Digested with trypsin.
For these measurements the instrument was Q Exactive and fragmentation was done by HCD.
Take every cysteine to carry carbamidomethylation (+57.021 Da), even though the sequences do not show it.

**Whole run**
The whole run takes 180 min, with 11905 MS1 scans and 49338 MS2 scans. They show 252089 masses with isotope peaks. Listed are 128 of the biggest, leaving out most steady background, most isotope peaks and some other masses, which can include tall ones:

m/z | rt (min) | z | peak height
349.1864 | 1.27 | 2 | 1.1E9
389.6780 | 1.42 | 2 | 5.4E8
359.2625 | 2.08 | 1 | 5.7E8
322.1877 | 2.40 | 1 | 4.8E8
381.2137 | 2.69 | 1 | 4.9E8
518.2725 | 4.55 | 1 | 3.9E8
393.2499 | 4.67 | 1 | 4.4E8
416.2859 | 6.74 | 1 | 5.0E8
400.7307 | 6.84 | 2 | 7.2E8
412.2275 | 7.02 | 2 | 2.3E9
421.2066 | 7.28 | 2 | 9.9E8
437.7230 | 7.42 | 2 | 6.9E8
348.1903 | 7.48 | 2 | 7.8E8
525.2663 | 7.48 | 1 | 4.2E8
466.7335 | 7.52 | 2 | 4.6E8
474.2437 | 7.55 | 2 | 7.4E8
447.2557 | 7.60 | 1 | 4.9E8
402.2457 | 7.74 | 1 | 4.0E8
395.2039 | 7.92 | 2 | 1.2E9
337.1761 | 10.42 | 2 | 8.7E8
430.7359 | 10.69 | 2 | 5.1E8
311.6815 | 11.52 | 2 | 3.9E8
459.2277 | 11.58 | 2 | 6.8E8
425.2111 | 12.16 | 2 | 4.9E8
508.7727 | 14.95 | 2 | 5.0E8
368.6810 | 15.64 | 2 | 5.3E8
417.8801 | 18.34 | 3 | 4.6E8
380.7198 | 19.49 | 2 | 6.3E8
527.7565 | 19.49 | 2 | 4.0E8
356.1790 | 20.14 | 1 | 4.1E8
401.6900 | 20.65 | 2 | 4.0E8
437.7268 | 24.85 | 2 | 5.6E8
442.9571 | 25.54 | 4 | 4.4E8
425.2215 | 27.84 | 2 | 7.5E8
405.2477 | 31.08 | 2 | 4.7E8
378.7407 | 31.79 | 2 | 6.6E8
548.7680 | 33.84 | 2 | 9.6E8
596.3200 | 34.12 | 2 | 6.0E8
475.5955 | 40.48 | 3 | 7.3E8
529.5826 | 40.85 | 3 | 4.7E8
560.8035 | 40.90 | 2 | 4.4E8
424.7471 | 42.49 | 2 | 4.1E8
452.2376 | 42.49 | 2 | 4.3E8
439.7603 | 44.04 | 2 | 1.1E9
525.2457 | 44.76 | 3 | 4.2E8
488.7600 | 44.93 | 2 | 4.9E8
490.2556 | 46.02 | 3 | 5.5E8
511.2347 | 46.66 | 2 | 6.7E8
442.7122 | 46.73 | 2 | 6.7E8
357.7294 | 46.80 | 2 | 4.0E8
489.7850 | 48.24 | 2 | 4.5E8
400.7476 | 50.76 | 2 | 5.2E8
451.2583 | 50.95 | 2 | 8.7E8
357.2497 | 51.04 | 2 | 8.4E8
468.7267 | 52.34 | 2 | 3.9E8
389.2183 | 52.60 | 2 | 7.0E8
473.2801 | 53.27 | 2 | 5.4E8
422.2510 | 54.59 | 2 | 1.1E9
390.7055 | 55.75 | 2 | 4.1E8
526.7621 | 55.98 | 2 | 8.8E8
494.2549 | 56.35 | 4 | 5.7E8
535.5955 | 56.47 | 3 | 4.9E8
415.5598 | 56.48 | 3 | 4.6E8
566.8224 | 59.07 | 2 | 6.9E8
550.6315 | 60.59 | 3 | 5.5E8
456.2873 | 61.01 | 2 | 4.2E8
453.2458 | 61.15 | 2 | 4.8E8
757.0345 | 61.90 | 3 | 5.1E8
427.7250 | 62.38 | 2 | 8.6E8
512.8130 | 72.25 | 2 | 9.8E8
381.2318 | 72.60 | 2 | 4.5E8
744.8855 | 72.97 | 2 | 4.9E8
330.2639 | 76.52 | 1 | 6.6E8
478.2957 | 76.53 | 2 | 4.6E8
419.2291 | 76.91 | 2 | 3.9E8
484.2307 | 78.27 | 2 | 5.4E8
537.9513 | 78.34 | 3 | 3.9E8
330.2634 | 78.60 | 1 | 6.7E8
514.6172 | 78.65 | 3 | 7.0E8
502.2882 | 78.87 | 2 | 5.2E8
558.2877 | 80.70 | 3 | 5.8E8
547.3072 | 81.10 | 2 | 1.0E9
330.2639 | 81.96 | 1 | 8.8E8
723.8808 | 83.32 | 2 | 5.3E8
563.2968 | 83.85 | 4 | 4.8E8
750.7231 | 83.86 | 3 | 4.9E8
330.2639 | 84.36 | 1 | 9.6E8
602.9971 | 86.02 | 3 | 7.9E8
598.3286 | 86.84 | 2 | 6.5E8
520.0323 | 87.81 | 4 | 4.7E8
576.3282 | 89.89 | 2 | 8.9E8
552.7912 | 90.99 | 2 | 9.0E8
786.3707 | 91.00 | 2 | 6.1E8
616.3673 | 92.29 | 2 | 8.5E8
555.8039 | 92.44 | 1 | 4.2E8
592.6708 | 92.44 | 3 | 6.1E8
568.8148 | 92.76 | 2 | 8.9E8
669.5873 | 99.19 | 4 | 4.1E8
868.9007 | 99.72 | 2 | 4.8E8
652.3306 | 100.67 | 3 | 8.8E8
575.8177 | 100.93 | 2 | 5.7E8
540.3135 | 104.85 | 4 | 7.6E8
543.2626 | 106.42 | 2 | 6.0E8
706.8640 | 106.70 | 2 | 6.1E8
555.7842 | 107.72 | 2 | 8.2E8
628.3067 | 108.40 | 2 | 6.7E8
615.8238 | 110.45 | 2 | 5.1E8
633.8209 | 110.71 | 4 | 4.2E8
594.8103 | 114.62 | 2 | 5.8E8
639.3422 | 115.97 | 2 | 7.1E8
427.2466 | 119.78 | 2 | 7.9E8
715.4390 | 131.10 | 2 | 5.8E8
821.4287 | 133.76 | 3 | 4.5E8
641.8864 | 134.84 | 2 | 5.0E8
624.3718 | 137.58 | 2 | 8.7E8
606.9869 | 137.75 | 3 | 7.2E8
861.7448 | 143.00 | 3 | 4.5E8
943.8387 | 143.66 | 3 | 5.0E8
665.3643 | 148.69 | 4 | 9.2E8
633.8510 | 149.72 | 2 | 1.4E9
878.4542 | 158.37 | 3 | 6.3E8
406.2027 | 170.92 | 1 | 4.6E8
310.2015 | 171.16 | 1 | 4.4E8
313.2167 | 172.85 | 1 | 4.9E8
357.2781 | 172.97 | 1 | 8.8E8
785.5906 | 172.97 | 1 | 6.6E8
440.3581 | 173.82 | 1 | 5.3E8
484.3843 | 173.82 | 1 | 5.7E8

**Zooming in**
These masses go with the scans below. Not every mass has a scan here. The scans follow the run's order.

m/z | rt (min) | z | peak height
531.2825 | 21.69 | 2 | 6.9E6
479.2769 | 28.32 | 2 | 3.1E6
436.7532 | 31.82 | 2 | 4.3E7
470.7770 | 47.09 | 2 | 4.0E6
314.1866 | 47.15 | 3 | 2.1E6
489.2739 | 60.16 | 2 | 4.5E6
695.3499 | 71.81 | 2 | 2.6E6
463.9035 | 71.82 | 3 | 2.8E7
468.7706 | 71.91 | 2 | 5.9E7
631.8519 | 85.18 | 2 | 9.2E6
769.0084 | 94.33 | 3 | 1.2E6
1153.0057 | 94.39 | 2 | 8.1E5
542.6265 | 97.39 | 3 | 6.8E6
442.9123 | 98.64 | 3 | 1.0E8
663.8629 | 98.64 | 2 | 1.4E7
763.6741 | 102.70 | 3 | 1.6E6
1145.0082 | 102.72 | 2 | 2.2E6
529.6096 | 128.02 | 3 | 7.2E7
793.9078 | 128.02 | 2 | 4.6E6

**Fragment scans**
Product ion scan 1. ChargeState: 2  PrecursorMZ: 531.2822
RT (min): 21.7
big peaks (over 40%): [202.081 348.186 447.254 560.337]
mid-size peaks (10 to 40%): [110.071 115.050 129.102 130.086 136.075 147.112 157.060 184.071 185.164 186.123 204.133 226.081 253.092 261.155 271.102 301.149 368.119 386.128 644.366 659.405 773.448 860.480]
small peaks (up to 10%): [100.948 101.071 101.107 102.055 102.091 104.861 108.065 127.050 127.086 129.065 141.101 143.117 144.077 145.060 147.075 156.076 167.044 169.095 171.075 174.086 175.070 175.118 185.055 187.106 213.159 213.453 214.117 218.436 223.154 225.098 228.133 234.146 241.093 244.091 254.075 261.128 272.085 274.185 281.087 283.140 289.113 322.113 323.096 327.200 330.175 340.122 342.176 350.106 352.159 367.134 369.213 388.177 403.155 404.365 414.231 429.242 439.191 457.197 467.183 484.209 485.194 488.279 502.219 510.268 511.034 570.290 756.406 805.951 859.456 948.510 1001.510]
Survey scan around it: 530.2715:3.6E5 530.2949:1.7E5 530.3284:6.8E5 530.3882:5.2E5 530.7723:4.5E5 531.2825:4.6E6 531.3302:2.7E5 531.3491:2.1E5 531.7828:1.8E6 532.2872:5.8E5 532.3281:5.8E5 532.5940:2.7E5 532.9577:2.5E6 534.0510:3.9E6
Fragment annotation:
147.112  y1
204.133  y2
261.155  y3
348.186  y4
447.254  y5
560.337  y6
659.405  y7
773.448  y8
860.480  y9
115.050  b2
202.081  b3
289.113  b4
403.155  b5
502.219  b6
129.102  y1-H2O
130.086  y1-NH3
186.123  y2-H2O
187.106  y2-NH3
330.175  y4-H2O
429.242  y5-H2O
184.071  b3-H2O
271.102  b4-H2O
386.128  b5-NH3
484.209  b6-H2O
485.194  b6-NH3
174.086  a3
127.050  internal GS-H2O
145.060  internal GS
147.075  internal SS-CO
157.060  internal SS-H2O
175.070  internal SS
185.164  internal VL-CO
213.159  internal VL
214.117  internal NV
283.140  internal SNV-H2O
301.149  internal SNV
327.200  internal NVL
414.231  internal SNVL
101.107  immonium K
Suggested sequence: GGSSNVLVSGGK (confident, 99%)

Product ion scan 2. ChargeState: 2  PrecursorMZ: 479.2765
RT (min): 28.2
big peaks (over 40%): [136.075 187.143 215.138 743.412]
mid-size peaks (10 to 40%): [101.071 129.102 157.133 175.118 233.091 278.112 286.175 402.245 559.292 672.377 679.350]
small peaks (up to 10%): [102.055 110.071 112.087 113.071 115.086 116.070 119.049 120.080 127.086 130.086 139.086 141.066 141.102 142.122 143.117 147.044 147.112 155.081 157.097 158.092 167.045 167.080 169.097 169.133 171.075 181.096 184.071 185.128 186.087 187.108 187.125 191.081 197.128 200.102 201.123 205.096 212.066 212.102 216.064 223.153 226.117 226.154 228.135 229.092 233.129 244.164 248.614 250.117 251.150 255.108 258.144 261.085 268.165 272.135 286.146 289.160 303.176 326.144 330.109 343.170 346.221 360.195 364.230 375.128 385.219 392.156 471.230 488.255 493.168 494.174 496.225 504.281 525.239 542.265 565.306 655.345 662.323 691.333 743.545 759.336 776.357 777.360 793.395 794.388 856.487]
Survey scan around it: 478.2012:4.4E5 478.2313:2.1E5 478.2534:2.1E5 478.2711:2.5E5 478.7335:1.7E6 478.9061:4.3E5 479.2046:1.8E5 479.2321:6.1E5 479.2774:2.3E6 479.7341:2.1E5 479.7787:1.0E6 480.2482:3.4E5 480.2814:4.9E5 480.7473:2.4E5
Fragment annotation:
175.118  y1
303.176  y2
360.195  y3
488.255  y4
559.292  y5
672.377  y6
743.412  y7
215.138  b2
286.175  b3
158.092  y1-NH3
286.146  y2-NH3
343.170  y3-NH3
471.230  y4-NH3
542.265  y5-NH3
655.345  y6-NH3
197.128  b2-H2O
268.165  b3-H2O
187.143  a2
157.133  internal LA-CO
185.128  internal LA
186.087  internal QG
200.102  internal AQ
101.071  immonium Q
112.087  immonium R-NH3
Suggested sequence: TLAIAQGQR (confident, 99%)
Another precursor seems to contribute: YNNYINR [z=2] - b2 278.112, y2 289.160, b3 392.156, y3 402.245, y4 565.306, y5 679.350, y6 793.395

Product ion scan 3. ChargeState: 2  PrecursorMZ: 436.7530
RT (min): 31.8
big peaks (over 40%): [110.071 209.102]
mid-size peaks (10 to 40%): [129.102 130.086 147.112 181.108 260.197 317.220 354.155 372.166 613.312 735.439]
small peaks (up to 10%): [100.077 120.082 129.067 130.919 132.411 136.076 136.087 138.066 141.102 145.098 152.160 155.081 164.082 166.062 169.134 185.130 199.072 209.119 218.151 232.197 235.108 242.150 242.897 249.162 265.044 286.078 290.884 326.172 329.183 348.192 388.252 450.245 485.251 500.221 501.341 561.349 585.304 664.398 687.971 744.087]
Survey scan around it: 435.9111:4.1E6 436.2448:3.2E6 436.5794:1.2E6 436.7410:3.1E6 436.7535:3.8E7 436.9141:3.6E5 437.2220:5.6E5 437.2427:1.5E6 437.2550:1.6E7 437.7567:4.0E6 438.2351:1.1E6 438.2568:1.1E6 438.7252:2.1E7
Fragment annotation:
147.112  y1
260.197  y2
317.220  y3
388.252  y4
501.341  y5
664.398  y6
735.439  y7
209.102  b2
372.166  b3
485.251  b4
613.312  b6
129.102  y1-H2O
130.086  y1-NH3
354.155  b3-H2O
181.108  a2
129.067  internal AG
185.130  internal LA
235.108  internal AY
242.150  internal LAG
348.192  internal AYL
110.071  immonium H
136.076  immonium Y
Suggested sequence: HAYLAGLK (confident, 99%)

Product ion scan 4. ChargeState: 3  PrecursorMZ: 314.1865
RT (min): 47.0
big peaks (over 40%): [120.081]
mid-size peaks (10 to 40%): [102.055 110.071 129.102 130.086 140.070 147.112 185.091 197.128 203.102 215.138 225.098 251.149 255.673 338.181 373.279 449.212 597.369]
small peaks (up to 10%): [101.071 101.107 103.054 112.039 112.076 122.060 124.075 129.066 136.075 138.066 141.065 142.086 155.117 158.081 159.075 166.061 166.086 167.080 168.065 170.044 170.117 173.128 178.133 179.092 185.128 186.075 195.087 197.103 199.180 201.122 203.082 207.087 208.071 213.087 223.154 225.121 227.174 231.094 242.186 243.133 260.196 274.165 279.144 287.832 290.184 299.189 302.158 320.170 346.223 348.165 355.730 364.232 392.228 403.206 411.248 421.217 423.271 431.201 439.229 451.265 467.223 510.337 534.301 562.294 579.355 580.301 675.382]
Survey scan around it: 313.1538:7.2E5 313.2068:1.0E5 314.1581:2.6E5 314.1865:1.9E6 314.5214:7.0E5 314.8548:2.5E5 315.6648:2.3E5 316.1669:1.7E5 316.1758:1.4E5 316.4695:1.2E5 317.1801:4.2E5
Fragment annotation:
147.112  y1
260.196  y2
373.279  y3
510.337  y4
255.673  y4++
597.369  y5
299.189  y5++
355.730  y6++
231.094  b2
129.102  y1-H2O
130.086  y1-NH3
242.186  y2-H2O
579.355  y5-H2O
290.184  y5-H2O++
411.248  y7-H2O++
213.087  b2-H2O
203.102  a2
320.170  internal LSH-H2O
338.181  internal LSH
364.232  internal HLL
451.265  internal LSHL
467.223  internal ELSH
101.107  immonium K
102.055  immonium E
110.071  immonium H
Suggested sequence: TELSHLLK (confident, 99%)

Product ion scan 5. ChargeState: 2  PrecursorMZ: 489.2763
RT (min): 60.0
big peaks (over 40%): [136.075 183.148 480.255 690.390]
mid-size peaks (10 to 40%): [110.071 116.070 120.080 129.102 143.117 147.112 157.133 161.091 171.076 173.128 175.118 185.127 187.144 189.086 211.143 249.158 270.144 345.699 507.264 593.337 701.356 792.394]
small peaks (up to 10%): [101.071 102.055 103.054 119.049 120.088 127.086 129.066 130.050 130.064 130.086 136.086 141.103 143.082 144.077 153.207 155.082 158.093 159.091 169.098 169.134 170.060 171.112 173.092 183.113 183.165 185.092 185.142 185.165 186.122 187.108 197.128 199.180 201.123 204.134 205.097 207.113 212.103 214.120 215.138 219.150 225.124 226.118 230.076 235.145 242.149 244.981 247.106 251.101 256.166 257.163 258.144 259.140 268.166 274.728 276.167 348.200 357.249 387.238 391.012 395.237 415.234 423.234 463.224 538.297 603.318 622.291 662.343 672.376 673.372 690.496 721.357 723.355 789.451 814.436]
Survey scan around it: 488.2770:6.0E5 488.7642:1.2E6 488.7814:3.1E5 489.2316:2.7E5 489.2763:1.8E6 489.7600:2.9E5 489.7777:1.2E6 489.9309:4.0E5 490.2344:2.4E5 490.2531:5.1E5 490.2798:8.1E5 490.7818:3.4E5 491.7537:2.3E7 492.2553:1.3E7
Fragment annotation:
175.118  y1
276.167  y2
423.234  y3
480.255  y4
593.337  y5
690.390  y6
345.699  y6++
789.451  y7
395.237  y7++
189.086  b2
158.093  y1-NH3
259.140  y2-NH3
463.224  y4-NH3
672.376  y6-H2O
171.076  b2-H2O
270.144  b3-H2O
161.091  a2
143.117  internal IG-CO
169.134  internal VP-CO
171.112  internal IG
173.128  internal TV-CO
183.113  internal TV-H2O
183.148  internal PI-CO
197.128  internal VP
201.123  internal TV
205.097  internal GF
211.143  internal PI
268.166  internal PIG
415.234  internal PIGF
120.080  immonium F
Suggested sequence: STVPIGFTR (confident, 99%)

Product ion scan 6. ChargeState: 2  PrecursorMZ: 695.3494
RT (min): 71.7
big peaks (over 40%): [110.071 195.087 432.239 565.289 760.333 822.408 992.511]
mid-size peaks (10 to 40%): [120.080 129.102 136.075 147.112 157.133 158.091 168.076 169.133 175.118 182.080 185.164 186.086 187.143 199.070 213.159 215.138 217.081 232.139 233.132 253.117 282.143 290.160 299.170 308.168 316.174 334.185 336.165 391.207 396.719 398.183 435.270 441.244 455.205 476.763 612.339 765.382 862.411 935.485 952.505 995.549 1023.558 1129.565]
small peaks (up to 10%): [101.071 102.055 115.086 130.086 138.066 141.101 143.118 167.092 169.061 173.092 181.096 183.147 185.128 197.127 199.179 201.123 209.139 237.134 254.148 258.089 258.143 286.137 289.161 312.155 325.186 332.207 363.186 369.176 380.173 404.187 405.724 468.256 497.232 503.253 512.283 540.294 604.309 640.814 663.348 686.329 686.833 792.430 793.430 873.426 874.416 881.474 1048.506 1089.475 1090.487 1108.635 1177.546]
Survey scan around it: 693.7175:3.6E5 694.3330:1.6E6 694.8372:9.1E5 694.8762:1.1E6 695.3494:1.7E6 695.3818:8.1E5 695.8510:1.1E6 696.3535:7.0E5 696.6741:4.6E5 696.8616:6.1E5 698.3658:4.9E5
Fragment annotation:
175.118  y1
435.270  y3
765.382  y7
822.408  y8
935.485  y9
992.511  y10
1129.565  y11
565.289  y11++
398.183  b3
455.205  b4
158.091  y1-NH3
604.309  y5-NH3
197.127  b2-CH4SO
334.185  b3-CH4SO
380.173  b3-H2O
391.207  b4-CH4SO
233.132  a2
663.348  precursor-CH4SO++
686.833  precursor-NH3++
308.168  internal LHG
110.071  immonium H
120.080  immonium F
Suggested sequence: M[Oxidation]LHGIGGSADFLR (confident, 99%)

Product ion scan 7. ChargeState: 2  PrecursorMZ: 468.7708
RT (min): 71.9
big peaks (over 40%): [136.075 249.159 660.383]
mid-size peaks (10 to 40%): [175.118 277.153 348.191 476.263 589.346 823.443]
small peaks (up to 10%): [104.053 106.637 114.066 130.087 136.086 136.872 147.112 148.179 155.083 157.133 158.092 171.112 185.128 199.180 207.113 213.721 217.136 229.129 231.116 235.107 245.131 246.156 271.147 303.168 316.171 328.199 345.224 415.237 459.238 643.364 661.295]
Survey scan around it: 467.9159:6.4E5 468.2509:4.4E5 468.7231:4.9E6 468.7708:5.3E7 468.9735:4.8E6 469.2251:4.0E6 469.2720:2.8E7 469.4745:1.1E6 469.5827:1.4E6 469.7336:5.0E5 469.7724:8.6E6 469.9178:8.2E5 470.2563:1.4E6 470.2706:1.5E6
Fragment annotation:
175.118  y1
246.156  y2
345.224  y3
476.263  y4
589.346  y5
660.383  y6
823.443  y7
277.153  b2
348.191  b3
158.092  y1-NH3
229.129  y2-NH3
328.199  y3-NH3
459.238  y4-NH3
643.364  y6-NH3
249.159  a2
157.133  internal AI-CO
171.112  internal VA
185.128  internal AI
207.113  internal YA-CO
217.136  internal IM-CO
231.116  internal MV
235.107  internal YA
245.131  internal IM
415.237  internal AIMV
104.053  immonium M
136.075  immonium Y
Suggested sequence: LYAIMVAR (confident, 99%)

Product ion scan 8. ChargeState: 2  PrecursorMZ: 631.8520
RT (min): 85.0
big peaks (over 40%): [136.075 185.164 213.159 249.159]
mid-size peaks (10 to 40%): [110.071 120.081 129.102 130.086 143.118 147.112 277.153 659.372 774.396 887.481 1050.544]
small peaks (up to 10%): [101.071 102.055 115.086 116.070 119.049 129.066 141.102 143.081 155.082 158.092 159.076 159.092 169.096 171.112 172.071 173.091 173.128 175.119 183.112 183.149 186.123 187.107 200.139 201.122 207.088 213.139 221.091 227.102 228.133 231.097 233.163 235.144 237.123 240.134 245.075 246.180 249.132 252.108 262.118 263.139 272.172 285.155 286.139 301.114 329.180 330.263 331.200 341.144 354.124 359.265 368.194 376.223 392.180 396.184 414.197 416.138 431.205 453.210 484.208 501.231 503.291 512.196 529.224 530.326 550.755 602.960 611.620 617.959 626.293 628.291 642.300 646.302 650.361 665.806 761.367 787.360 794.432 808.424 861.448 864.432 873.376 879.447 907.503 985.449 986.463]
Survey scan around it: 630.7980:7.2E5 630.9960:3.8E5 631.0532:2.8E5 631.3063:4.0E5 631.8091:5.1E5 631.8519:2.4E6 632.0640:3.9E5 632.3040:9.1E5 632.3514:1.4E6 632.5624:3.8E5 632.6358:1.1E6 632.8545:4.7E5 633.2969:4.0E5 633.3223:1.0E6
Fragment annotation:
147.112  y1
246.180  y2
359.265  y3
530.326  y5
659.372  y6
774.396  y7
887.481  y8
1050.544  y9
213.159  b2
376.223  b3
129.102  y1-H2O
130.086  y1-NH3
185.164  a2
172.071  internal GN
200.139  internal NI-CO
228.133  internal NI
235.144  internal VY-CO
245.075  internal DE
249.159  internal YL-CO
263.139  internal VY
277.153  internal YL
285.155  internal GNI
301.114  internal EGN
392.180  internal YLD
414.197  internal EGNI
416.138  internal DEGN
102.055  immonium E
136.075  immonium Y
Suggested sequence: LVYLDEGNIVK (confident, 99%)

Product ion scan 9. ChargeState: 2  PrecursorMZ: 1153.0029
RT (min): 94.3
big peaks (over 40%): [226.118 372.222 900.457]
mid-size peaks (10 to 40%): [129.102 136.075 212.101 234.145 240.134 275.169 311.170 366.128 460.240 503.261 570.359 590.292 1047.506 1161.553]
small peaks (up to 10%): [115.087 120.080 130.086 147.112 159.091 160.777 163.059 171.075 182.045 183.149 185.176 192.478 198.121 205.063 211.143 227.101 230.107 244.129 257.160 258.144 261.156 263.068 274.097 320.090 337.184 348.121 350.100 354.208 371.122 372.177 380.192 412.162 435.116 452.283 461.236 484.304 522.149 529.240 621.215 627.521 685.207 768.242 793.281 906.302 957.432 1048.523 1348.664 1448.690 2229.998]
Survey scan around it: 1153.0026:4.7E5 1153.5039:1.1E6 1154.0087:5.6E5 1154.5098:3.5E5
Fragment annotation:
147.112  y1
275.169  y2
372.222  y3
503.261  y4
590.292  y5
900.457  y8
1047.506  y9
1161.553  y10
1448.690  y13
366.128  b3
685.207  b6
129.102  y1-H2O
130.086  y1-NH3
257.160  y2-H2O
258.144  y2-NH3
354.208  y3-H2O
348.121  b3-H2O
621.215  b6-CH4SO
768.242  b7-H2O
198.121  internal PQ-CO
205.063  internal M[Oxidation]G
212.101  internal PN
226.118  internal PQ
263.068  internal DM[Oxidation]
311.170  internal PNV
320.090  internal DM[Oxidation]G
350.100  internal SDM[Oxidation]
435.116  internal DM[Oxidation]GD
529.240  internal PNVSM
120.080  immonium F
136.075  immonium Y
Suggested sequence: YSDM[Oxidation]GDTATSVNFPNVSMPQK (probable, 90%)

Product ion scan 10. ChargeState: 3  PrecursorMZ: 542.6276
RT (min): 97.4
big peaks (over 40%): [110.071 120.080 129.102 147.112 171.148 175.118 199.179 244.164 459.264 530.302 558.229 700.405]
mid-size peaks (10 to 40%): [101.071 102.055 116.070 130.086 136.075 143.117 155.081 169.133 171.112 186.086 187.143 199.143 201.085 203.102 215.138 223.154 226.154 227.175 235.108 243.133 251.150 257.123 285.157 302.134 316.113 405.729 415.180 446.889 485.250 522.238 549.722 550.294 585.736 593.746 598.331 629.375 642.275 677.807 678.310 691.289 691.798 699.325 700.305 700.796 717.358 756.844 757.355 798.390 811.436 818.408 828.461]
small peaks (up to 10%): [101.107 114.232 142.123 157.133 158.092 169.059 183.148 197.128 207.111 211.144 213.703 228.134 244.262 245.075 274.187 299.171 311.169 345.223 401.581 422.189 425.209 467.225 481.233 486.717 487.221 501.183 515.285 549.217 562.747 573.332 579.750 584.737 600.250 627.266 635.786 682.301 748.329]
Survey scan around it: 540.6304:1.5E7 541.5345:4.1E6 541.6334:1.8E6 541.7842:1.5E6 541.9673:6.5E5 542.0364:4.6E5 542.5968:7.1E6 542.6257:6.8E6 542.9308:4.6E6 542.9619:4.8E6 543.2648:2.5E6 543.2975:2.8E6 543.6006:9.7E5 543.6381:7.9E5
Fragment annotation:
175.118  y1
274.187  y2
345.223  y3
459.264  y4
530.302  y5
629.375  y6
700.405  y7
828.461  y8
199.143  b2
699.325  b7
798.390  b8
158.092  y1-NH3
811.436  y8-NH3
481.233  b5-H2O
682.301  b7-NH3
171.148  a2
257.123  internal ANA
299.171  internal AVQ
316.113  internal DEA
415.180  internal DEAV
101.071  immonium Q
102.055  immonium E
Suggested sequence: VVGQDEAVQAVANAVR (confident, 99%)

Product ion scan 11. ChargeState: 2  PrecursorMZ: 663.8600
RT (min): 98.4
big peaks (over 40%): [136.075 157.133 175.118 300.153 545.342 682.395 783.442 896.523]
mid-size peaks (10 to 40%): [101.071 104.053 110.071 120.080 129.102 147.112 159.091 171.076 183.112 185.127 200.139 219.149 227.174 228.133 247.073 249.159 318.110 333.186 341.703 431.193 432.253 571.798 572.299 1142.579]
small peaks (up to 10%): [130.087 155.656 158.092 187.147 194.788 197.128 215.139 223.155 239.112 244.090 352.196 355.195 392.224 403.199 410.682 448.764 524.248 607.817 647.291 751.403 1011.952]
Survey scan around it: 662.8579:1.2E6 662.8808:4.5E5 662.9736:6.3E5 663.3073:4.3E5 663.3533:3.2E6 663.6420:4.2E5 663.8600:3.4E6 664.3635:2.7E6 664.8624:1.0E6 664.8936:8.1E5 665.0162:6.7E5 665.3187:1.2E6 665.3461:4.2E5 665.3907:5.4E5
Fragment annotation:
175.118  y1
333.186  y3
432.253  y4
545.342  y5
682.395  y6
341.703  y6++
783.442  y7
392.224  y7++
896.523  y8
448.764  y8++
1142.579  y10
571.798  y10++
185.127  b2
300.153  b3
431.193  b4
158.092  y1-NH3
157.133  a2
403.199  a4
197.128  internal LT-H2O
215.139  internal LT
239.112  internal TH
247.073  internal DM
318.110  internal ADM
352.196  internal LTH
104.053  immonium M
110.071  immonium H
572.299  y10++ isotope
Suggested sequence: LADMLTHLVSAR (confident, 99%)

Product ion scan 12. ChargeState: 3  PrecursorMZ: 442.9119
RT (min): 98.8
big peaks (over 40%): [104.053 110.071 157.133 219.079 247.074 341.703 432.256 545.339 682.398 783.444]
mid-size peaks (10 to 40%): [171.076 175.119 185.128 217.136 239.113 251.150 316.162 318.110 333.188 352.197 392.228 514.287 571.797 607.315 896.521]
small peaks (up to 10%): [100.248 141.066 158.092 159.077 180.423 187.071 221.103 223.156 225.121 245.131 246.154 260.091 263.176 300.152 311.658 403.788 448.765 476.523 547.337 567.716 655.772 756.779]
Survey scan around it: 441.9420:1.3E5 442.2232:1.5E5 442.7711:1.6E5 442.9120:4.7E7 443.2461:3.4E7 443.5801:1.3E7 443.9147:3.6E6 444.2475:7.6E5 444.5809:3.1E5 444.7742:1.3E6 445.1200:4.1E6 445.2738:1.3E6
Same neutral mass as scan 11, at another charge and at about the same time. Shared peaks include scan 11's y5, y6, y6++, y7, y7++, y8, y8++ and y10++.
Fragment annotation:
175.119  y1
246.154  y2
333.188  y3
432.256  y4
545.339  y5
682.398  y6
341.703  y6++
783.444  y7
392.228  y7++
896.521  y8
448.765  y8++
514.287  y9++
571.797  y10++
607.315  y11++
185.128  b2
300.152  b3
158.092  y1-NH3
316.162  y3-NH3
157.133  a2
141.066  internal SA-H2O
159.077  internal SA
187.071  internal AD
217.136  internal ML-CO
219.079  internal DM-CO
221.103  internal TH-H2O
223.156  internal HL-CO
239.113  internal TH
245.131  internal ML
247.074  internal DM
251.150  internal HL
318.110  internal ADM
352.197  internal LTH
104.053  immonium M
110.071  immonium H
Suggested sequence: LADMLTHLVSAR (confident, 99%)

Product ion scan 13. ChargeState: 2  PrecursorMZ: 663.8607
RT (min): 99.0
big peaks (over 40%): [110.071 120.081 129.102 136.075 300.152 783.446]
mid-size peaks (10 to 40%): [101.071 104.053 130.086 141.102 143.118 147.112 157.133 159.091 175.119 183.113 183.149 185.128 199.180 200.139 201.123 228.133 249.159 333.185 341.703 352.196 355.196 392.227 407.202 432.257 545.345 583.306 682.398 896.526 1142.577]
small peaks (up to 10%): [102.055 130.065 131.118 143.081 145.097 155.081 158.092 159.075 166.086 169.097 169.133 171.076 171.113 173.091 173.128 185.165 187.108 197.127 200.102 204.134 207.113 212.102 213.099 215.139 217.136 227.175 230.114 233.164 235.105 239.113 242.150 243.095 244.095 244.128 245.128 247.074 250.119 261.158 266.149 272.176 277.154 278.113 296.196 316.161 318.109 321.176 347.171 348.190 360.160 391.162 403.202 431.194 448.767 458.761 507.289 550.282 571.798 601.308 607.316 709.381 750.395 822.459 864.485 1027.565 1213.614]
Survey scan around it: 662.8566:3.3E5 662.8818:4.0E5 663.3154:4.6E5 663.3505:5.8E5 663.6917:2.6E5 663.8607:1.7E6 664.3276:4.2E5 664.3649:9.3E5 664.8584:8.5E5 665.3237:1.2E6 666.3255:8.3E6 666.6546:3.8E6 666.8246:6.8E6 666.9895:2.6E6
The same precursor as scan 11. Recurring here: that scan's y6, y6++, y7, y7++, y8, y8++, y10 and y10++.
Fragment annotation:
175.119  y1
333.185  y3
432.257  y4
545.345  y5
682.398  y6
341.703  y6++
783.446  y7
392.227  y7++
896.526  y8
448.767  y8++
1027.565  y9
1142.577  y10
571.798  y10++
1213.614  y11
607.316  y11++
185.128  b2
300.152  b3
431.194  b4
158.092  y1-NH3
316.161  y3-NH3
157.133  a2
403.202  a4
318.109  internal ADM
352.196  internal LTH
360.160  internal DML
104.053  immonium M
110.071  immonium H
Suggested sequence: LADMLTHLVSAR (confident, 99%)

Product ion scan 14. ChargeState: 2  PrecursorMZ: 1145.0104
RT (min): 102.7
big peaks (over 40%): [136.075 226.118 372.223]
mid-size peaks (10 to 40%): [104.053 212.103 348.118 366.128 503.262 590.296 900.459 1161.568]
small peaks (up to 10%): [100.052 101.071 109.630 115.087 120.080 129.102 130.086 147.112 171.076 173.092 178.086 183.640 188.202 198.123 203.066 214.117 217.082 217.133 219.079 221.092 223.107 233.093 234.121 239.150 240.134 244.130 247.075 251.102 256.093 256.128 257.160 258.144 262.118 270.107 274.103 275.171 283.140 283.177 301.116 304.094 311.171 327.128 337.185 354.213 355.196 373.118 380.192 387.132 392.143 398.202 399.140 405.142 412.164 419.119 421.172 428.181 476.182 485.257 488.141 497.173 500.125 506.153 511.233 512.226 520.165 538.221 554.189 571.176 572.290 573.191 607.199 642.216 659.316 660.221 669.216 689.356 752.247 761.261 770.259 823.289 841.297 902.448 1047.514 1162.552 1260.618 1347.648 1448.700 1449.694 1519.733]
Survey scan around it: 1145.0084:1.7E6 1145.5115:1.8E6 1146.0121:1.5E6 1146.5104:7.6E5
Compared with scan 9, this peptide measures about 15.99 Da lighter. The peaks in common include scan 9's y2, y3, y4, y5, y8, y9, y10 and y13. Shifted by that mass: that scan's b6 to 669.216.
Fragment annotation:
147.112  y1
275.171  y2
372.223  y3
503.262  y4
590.296  y5
689.356  y6
900.459  y8
1047.514  y9
1161.568  y10
1260.618  y11
1347.648  y12
1448.700  y13
1519.733  y14
251.102  b2
366.128  b3
497.173  b4
554.189  b5
669.216  b6
770.259  b7
841.297  b8
129.102  y1-H2O
130.086  y1-NH3
257.160  y2-H2O
258.144  y2-NH3
354.213  y3-H2O
355.196  y3-NH3
572.290  y5-H2O
233.093  b2-H2O
348.118  b3-H2O
752.247  b7-H2O
823.289  b8-H2O
223.107  a2
173.092  internal TA
198.123  internal PQ-CO
203.066  internal SD
212.103  internal PN
214.117  internal VN
217.082  internal DT
219.079  internal SM
226.118  internal PQ
234.121  internal NF-CO
247.075  internal DM
256.093  internal GDT-H2O
262.118  internal NF
274.103  internal GDT
304.094  internal DMG
311.171  internal PNV
398.202  internal PNVS
405.142  internal MGDT
419.119  internal DMGD
101.071  immonium Q
104.053  immonium M
120.080  immonium F
136.075  immonium Y
1449.694  y13 isotope
Suggested sequence: YSDMGDTATSVNFPNVSMPQK (confident, 99%)

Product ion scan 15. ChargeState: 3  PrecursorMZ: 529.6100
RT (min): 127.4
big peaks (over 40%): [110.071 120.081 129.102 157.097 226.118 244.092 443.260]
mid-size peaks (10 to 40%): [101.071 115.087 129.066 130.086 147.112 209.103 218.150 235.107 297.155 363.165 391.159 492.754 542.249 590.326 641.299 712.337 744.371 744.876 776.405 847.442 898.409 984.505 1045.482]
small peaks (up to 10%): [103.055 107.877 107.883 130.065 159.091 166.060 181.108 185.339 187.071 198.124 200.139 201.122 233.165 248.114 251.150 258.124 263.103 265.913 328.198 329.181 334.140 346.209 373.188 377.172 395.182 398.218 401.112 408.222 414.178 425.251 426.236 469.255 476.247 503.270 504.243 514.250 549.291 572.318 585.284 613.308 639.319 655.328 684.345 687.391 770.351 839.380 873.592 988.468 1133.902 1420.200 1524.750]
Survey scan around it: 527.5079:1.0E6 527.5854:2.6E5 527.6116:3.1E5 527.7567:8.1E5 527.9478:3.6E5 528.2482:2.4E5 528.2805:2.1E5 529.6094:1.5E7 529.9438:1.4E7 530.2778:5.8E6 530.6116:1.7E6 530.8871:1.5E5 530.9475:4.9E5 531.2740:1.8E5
Fragment annotation:
147.112  y1
218.150  y2
346.209  y3
443.260  y4
590.326  y5
776.405  y6
847.442  y7
984.505  y8
492.754  y8++
549.291  y9++
744.371  y13++
157.097  b2
130.086  y1-NH3
201.122  y2-NH3
328.198  y3-H2O
329.181  y3-NH3
425.251  y4-H2O
426.236  y4-NH3
712.337  b13-NH3++
129.102  a2
200.139  a3
129.066  internal GA
181.108  internal HA-CO
187.071  internal AD
198.124  internal PQ-CO
209.103  internal HA
226.118  internal PQ
235.107  internal DF-CO
244.092  internal GAD
251.150  internal IH
258.124  internal AW
263.103  internal DF
297.155  internal PQA
334.140  internal ADF
373.188  internal FPQ
391.159  internal GADF
395.182  internal HAW
398.218  internal FIH
469.255  internal FIHA
542.249  internal HAWF
101.071  immonium Q
110.071  immonium H
120.081  immonium F
159.091  immonium W
744.876  y13++ isotope
Suggested sequence: VGADFIHAWFPQAK (confident, 99%)

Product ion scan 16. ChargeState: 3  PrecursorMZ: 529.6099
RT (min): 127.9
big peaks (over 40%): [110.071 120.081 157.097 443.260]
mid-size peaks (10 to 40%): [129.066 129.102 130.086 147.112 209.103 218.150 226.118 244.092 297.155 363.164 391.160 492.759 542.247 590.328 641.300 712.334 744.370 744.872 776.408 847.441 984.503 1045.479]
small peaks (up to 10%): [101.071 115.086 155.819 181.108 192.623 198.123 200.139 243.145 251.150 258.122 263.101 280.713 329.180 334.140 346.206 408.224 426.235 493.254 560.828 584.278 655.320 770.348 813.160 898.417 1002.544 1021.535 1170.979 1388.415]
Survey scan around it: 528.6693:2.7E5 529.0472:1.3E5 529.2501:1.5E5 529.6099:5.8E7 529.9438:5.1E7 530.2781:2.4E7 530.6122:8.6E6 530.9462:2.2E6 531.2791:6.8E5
Same precursor as scan 15. Recurring here: scan 15's y3, y4, y5, y6, y7, y8, y8++ and y13++.
Fragment annotation:
147.112  y1
218.150  y2
346.206  y3
443.260  y4
590.328  y5
776.408  y6
847.441  y7
984.503  y8
492.759  y8++
744.370  y13++
157.097  b2
130.086  y1-NH3
329.180  y3-NH3
426.235  y4-NH3
712.334  b13-NH3++
129.102  a2
200.139  a3
129.066  internal GA
181.108  internal HA-CO
198.123  internal PQ-CO
209.103  internal HA
226.118  internal PQ
244.092  internal GAD
251.150  internal IH
258.122  internal AW
263.101  internal DF
297.155  internal PQA
334.140  internal ADF
391.160  internal GADF
542.247  internal HAWF
101.071  immonium Q
110.071  immonium H
120.081  immonium F
744.872  y13++ isotope
Suggested sequence: VGADFIHAWFPQAK (confident, 99%)

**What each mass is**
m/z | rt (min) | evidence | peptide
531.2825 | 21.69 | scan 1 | GGSSNVLVSGGK
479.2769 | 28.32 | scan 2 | TLAIAQGQR
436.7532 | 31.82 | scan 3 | HAYLAGLK
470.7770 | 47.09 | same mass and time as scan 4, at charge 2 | TELSHLLK
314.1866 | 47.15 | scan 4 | TELSHLLK
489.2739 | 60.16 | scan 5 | STVPIGFTR
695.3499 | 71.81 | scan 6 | M[Oxidation]LHGIGGSADFLR
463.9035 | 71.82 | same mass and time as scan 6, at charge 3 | M[Oxidation]LHGIGGSADFLR
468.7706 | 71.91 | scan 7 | LYAIMVAR
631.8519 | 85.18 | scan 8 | LVYLDEGNIVK
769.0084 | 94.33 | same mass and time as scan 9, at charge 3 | YSDM[Oxidation]GDTATSVNFPNVSMPQK
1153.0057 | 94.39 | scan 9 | YSDM[Oxidation]GDTATSVNFPNVSMPQK
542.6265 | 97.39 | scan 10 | VVGQDEAVQAVANAVR
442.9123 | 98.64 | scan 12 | LADMLTHLVSAR
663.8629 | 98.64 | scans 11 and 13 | LADMLTHLVSAR
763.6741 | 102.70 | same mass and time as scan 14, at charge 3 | YSDMGDTATSVNFPNVSMPQK
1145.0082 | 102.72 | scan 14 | YSDMGDTATSVNFPNVSMPQK
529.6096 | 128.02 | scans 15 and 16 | VGADFIHAWFPQAK
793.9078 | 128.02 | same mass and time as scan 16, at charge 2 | VGADFIHAWFPQAK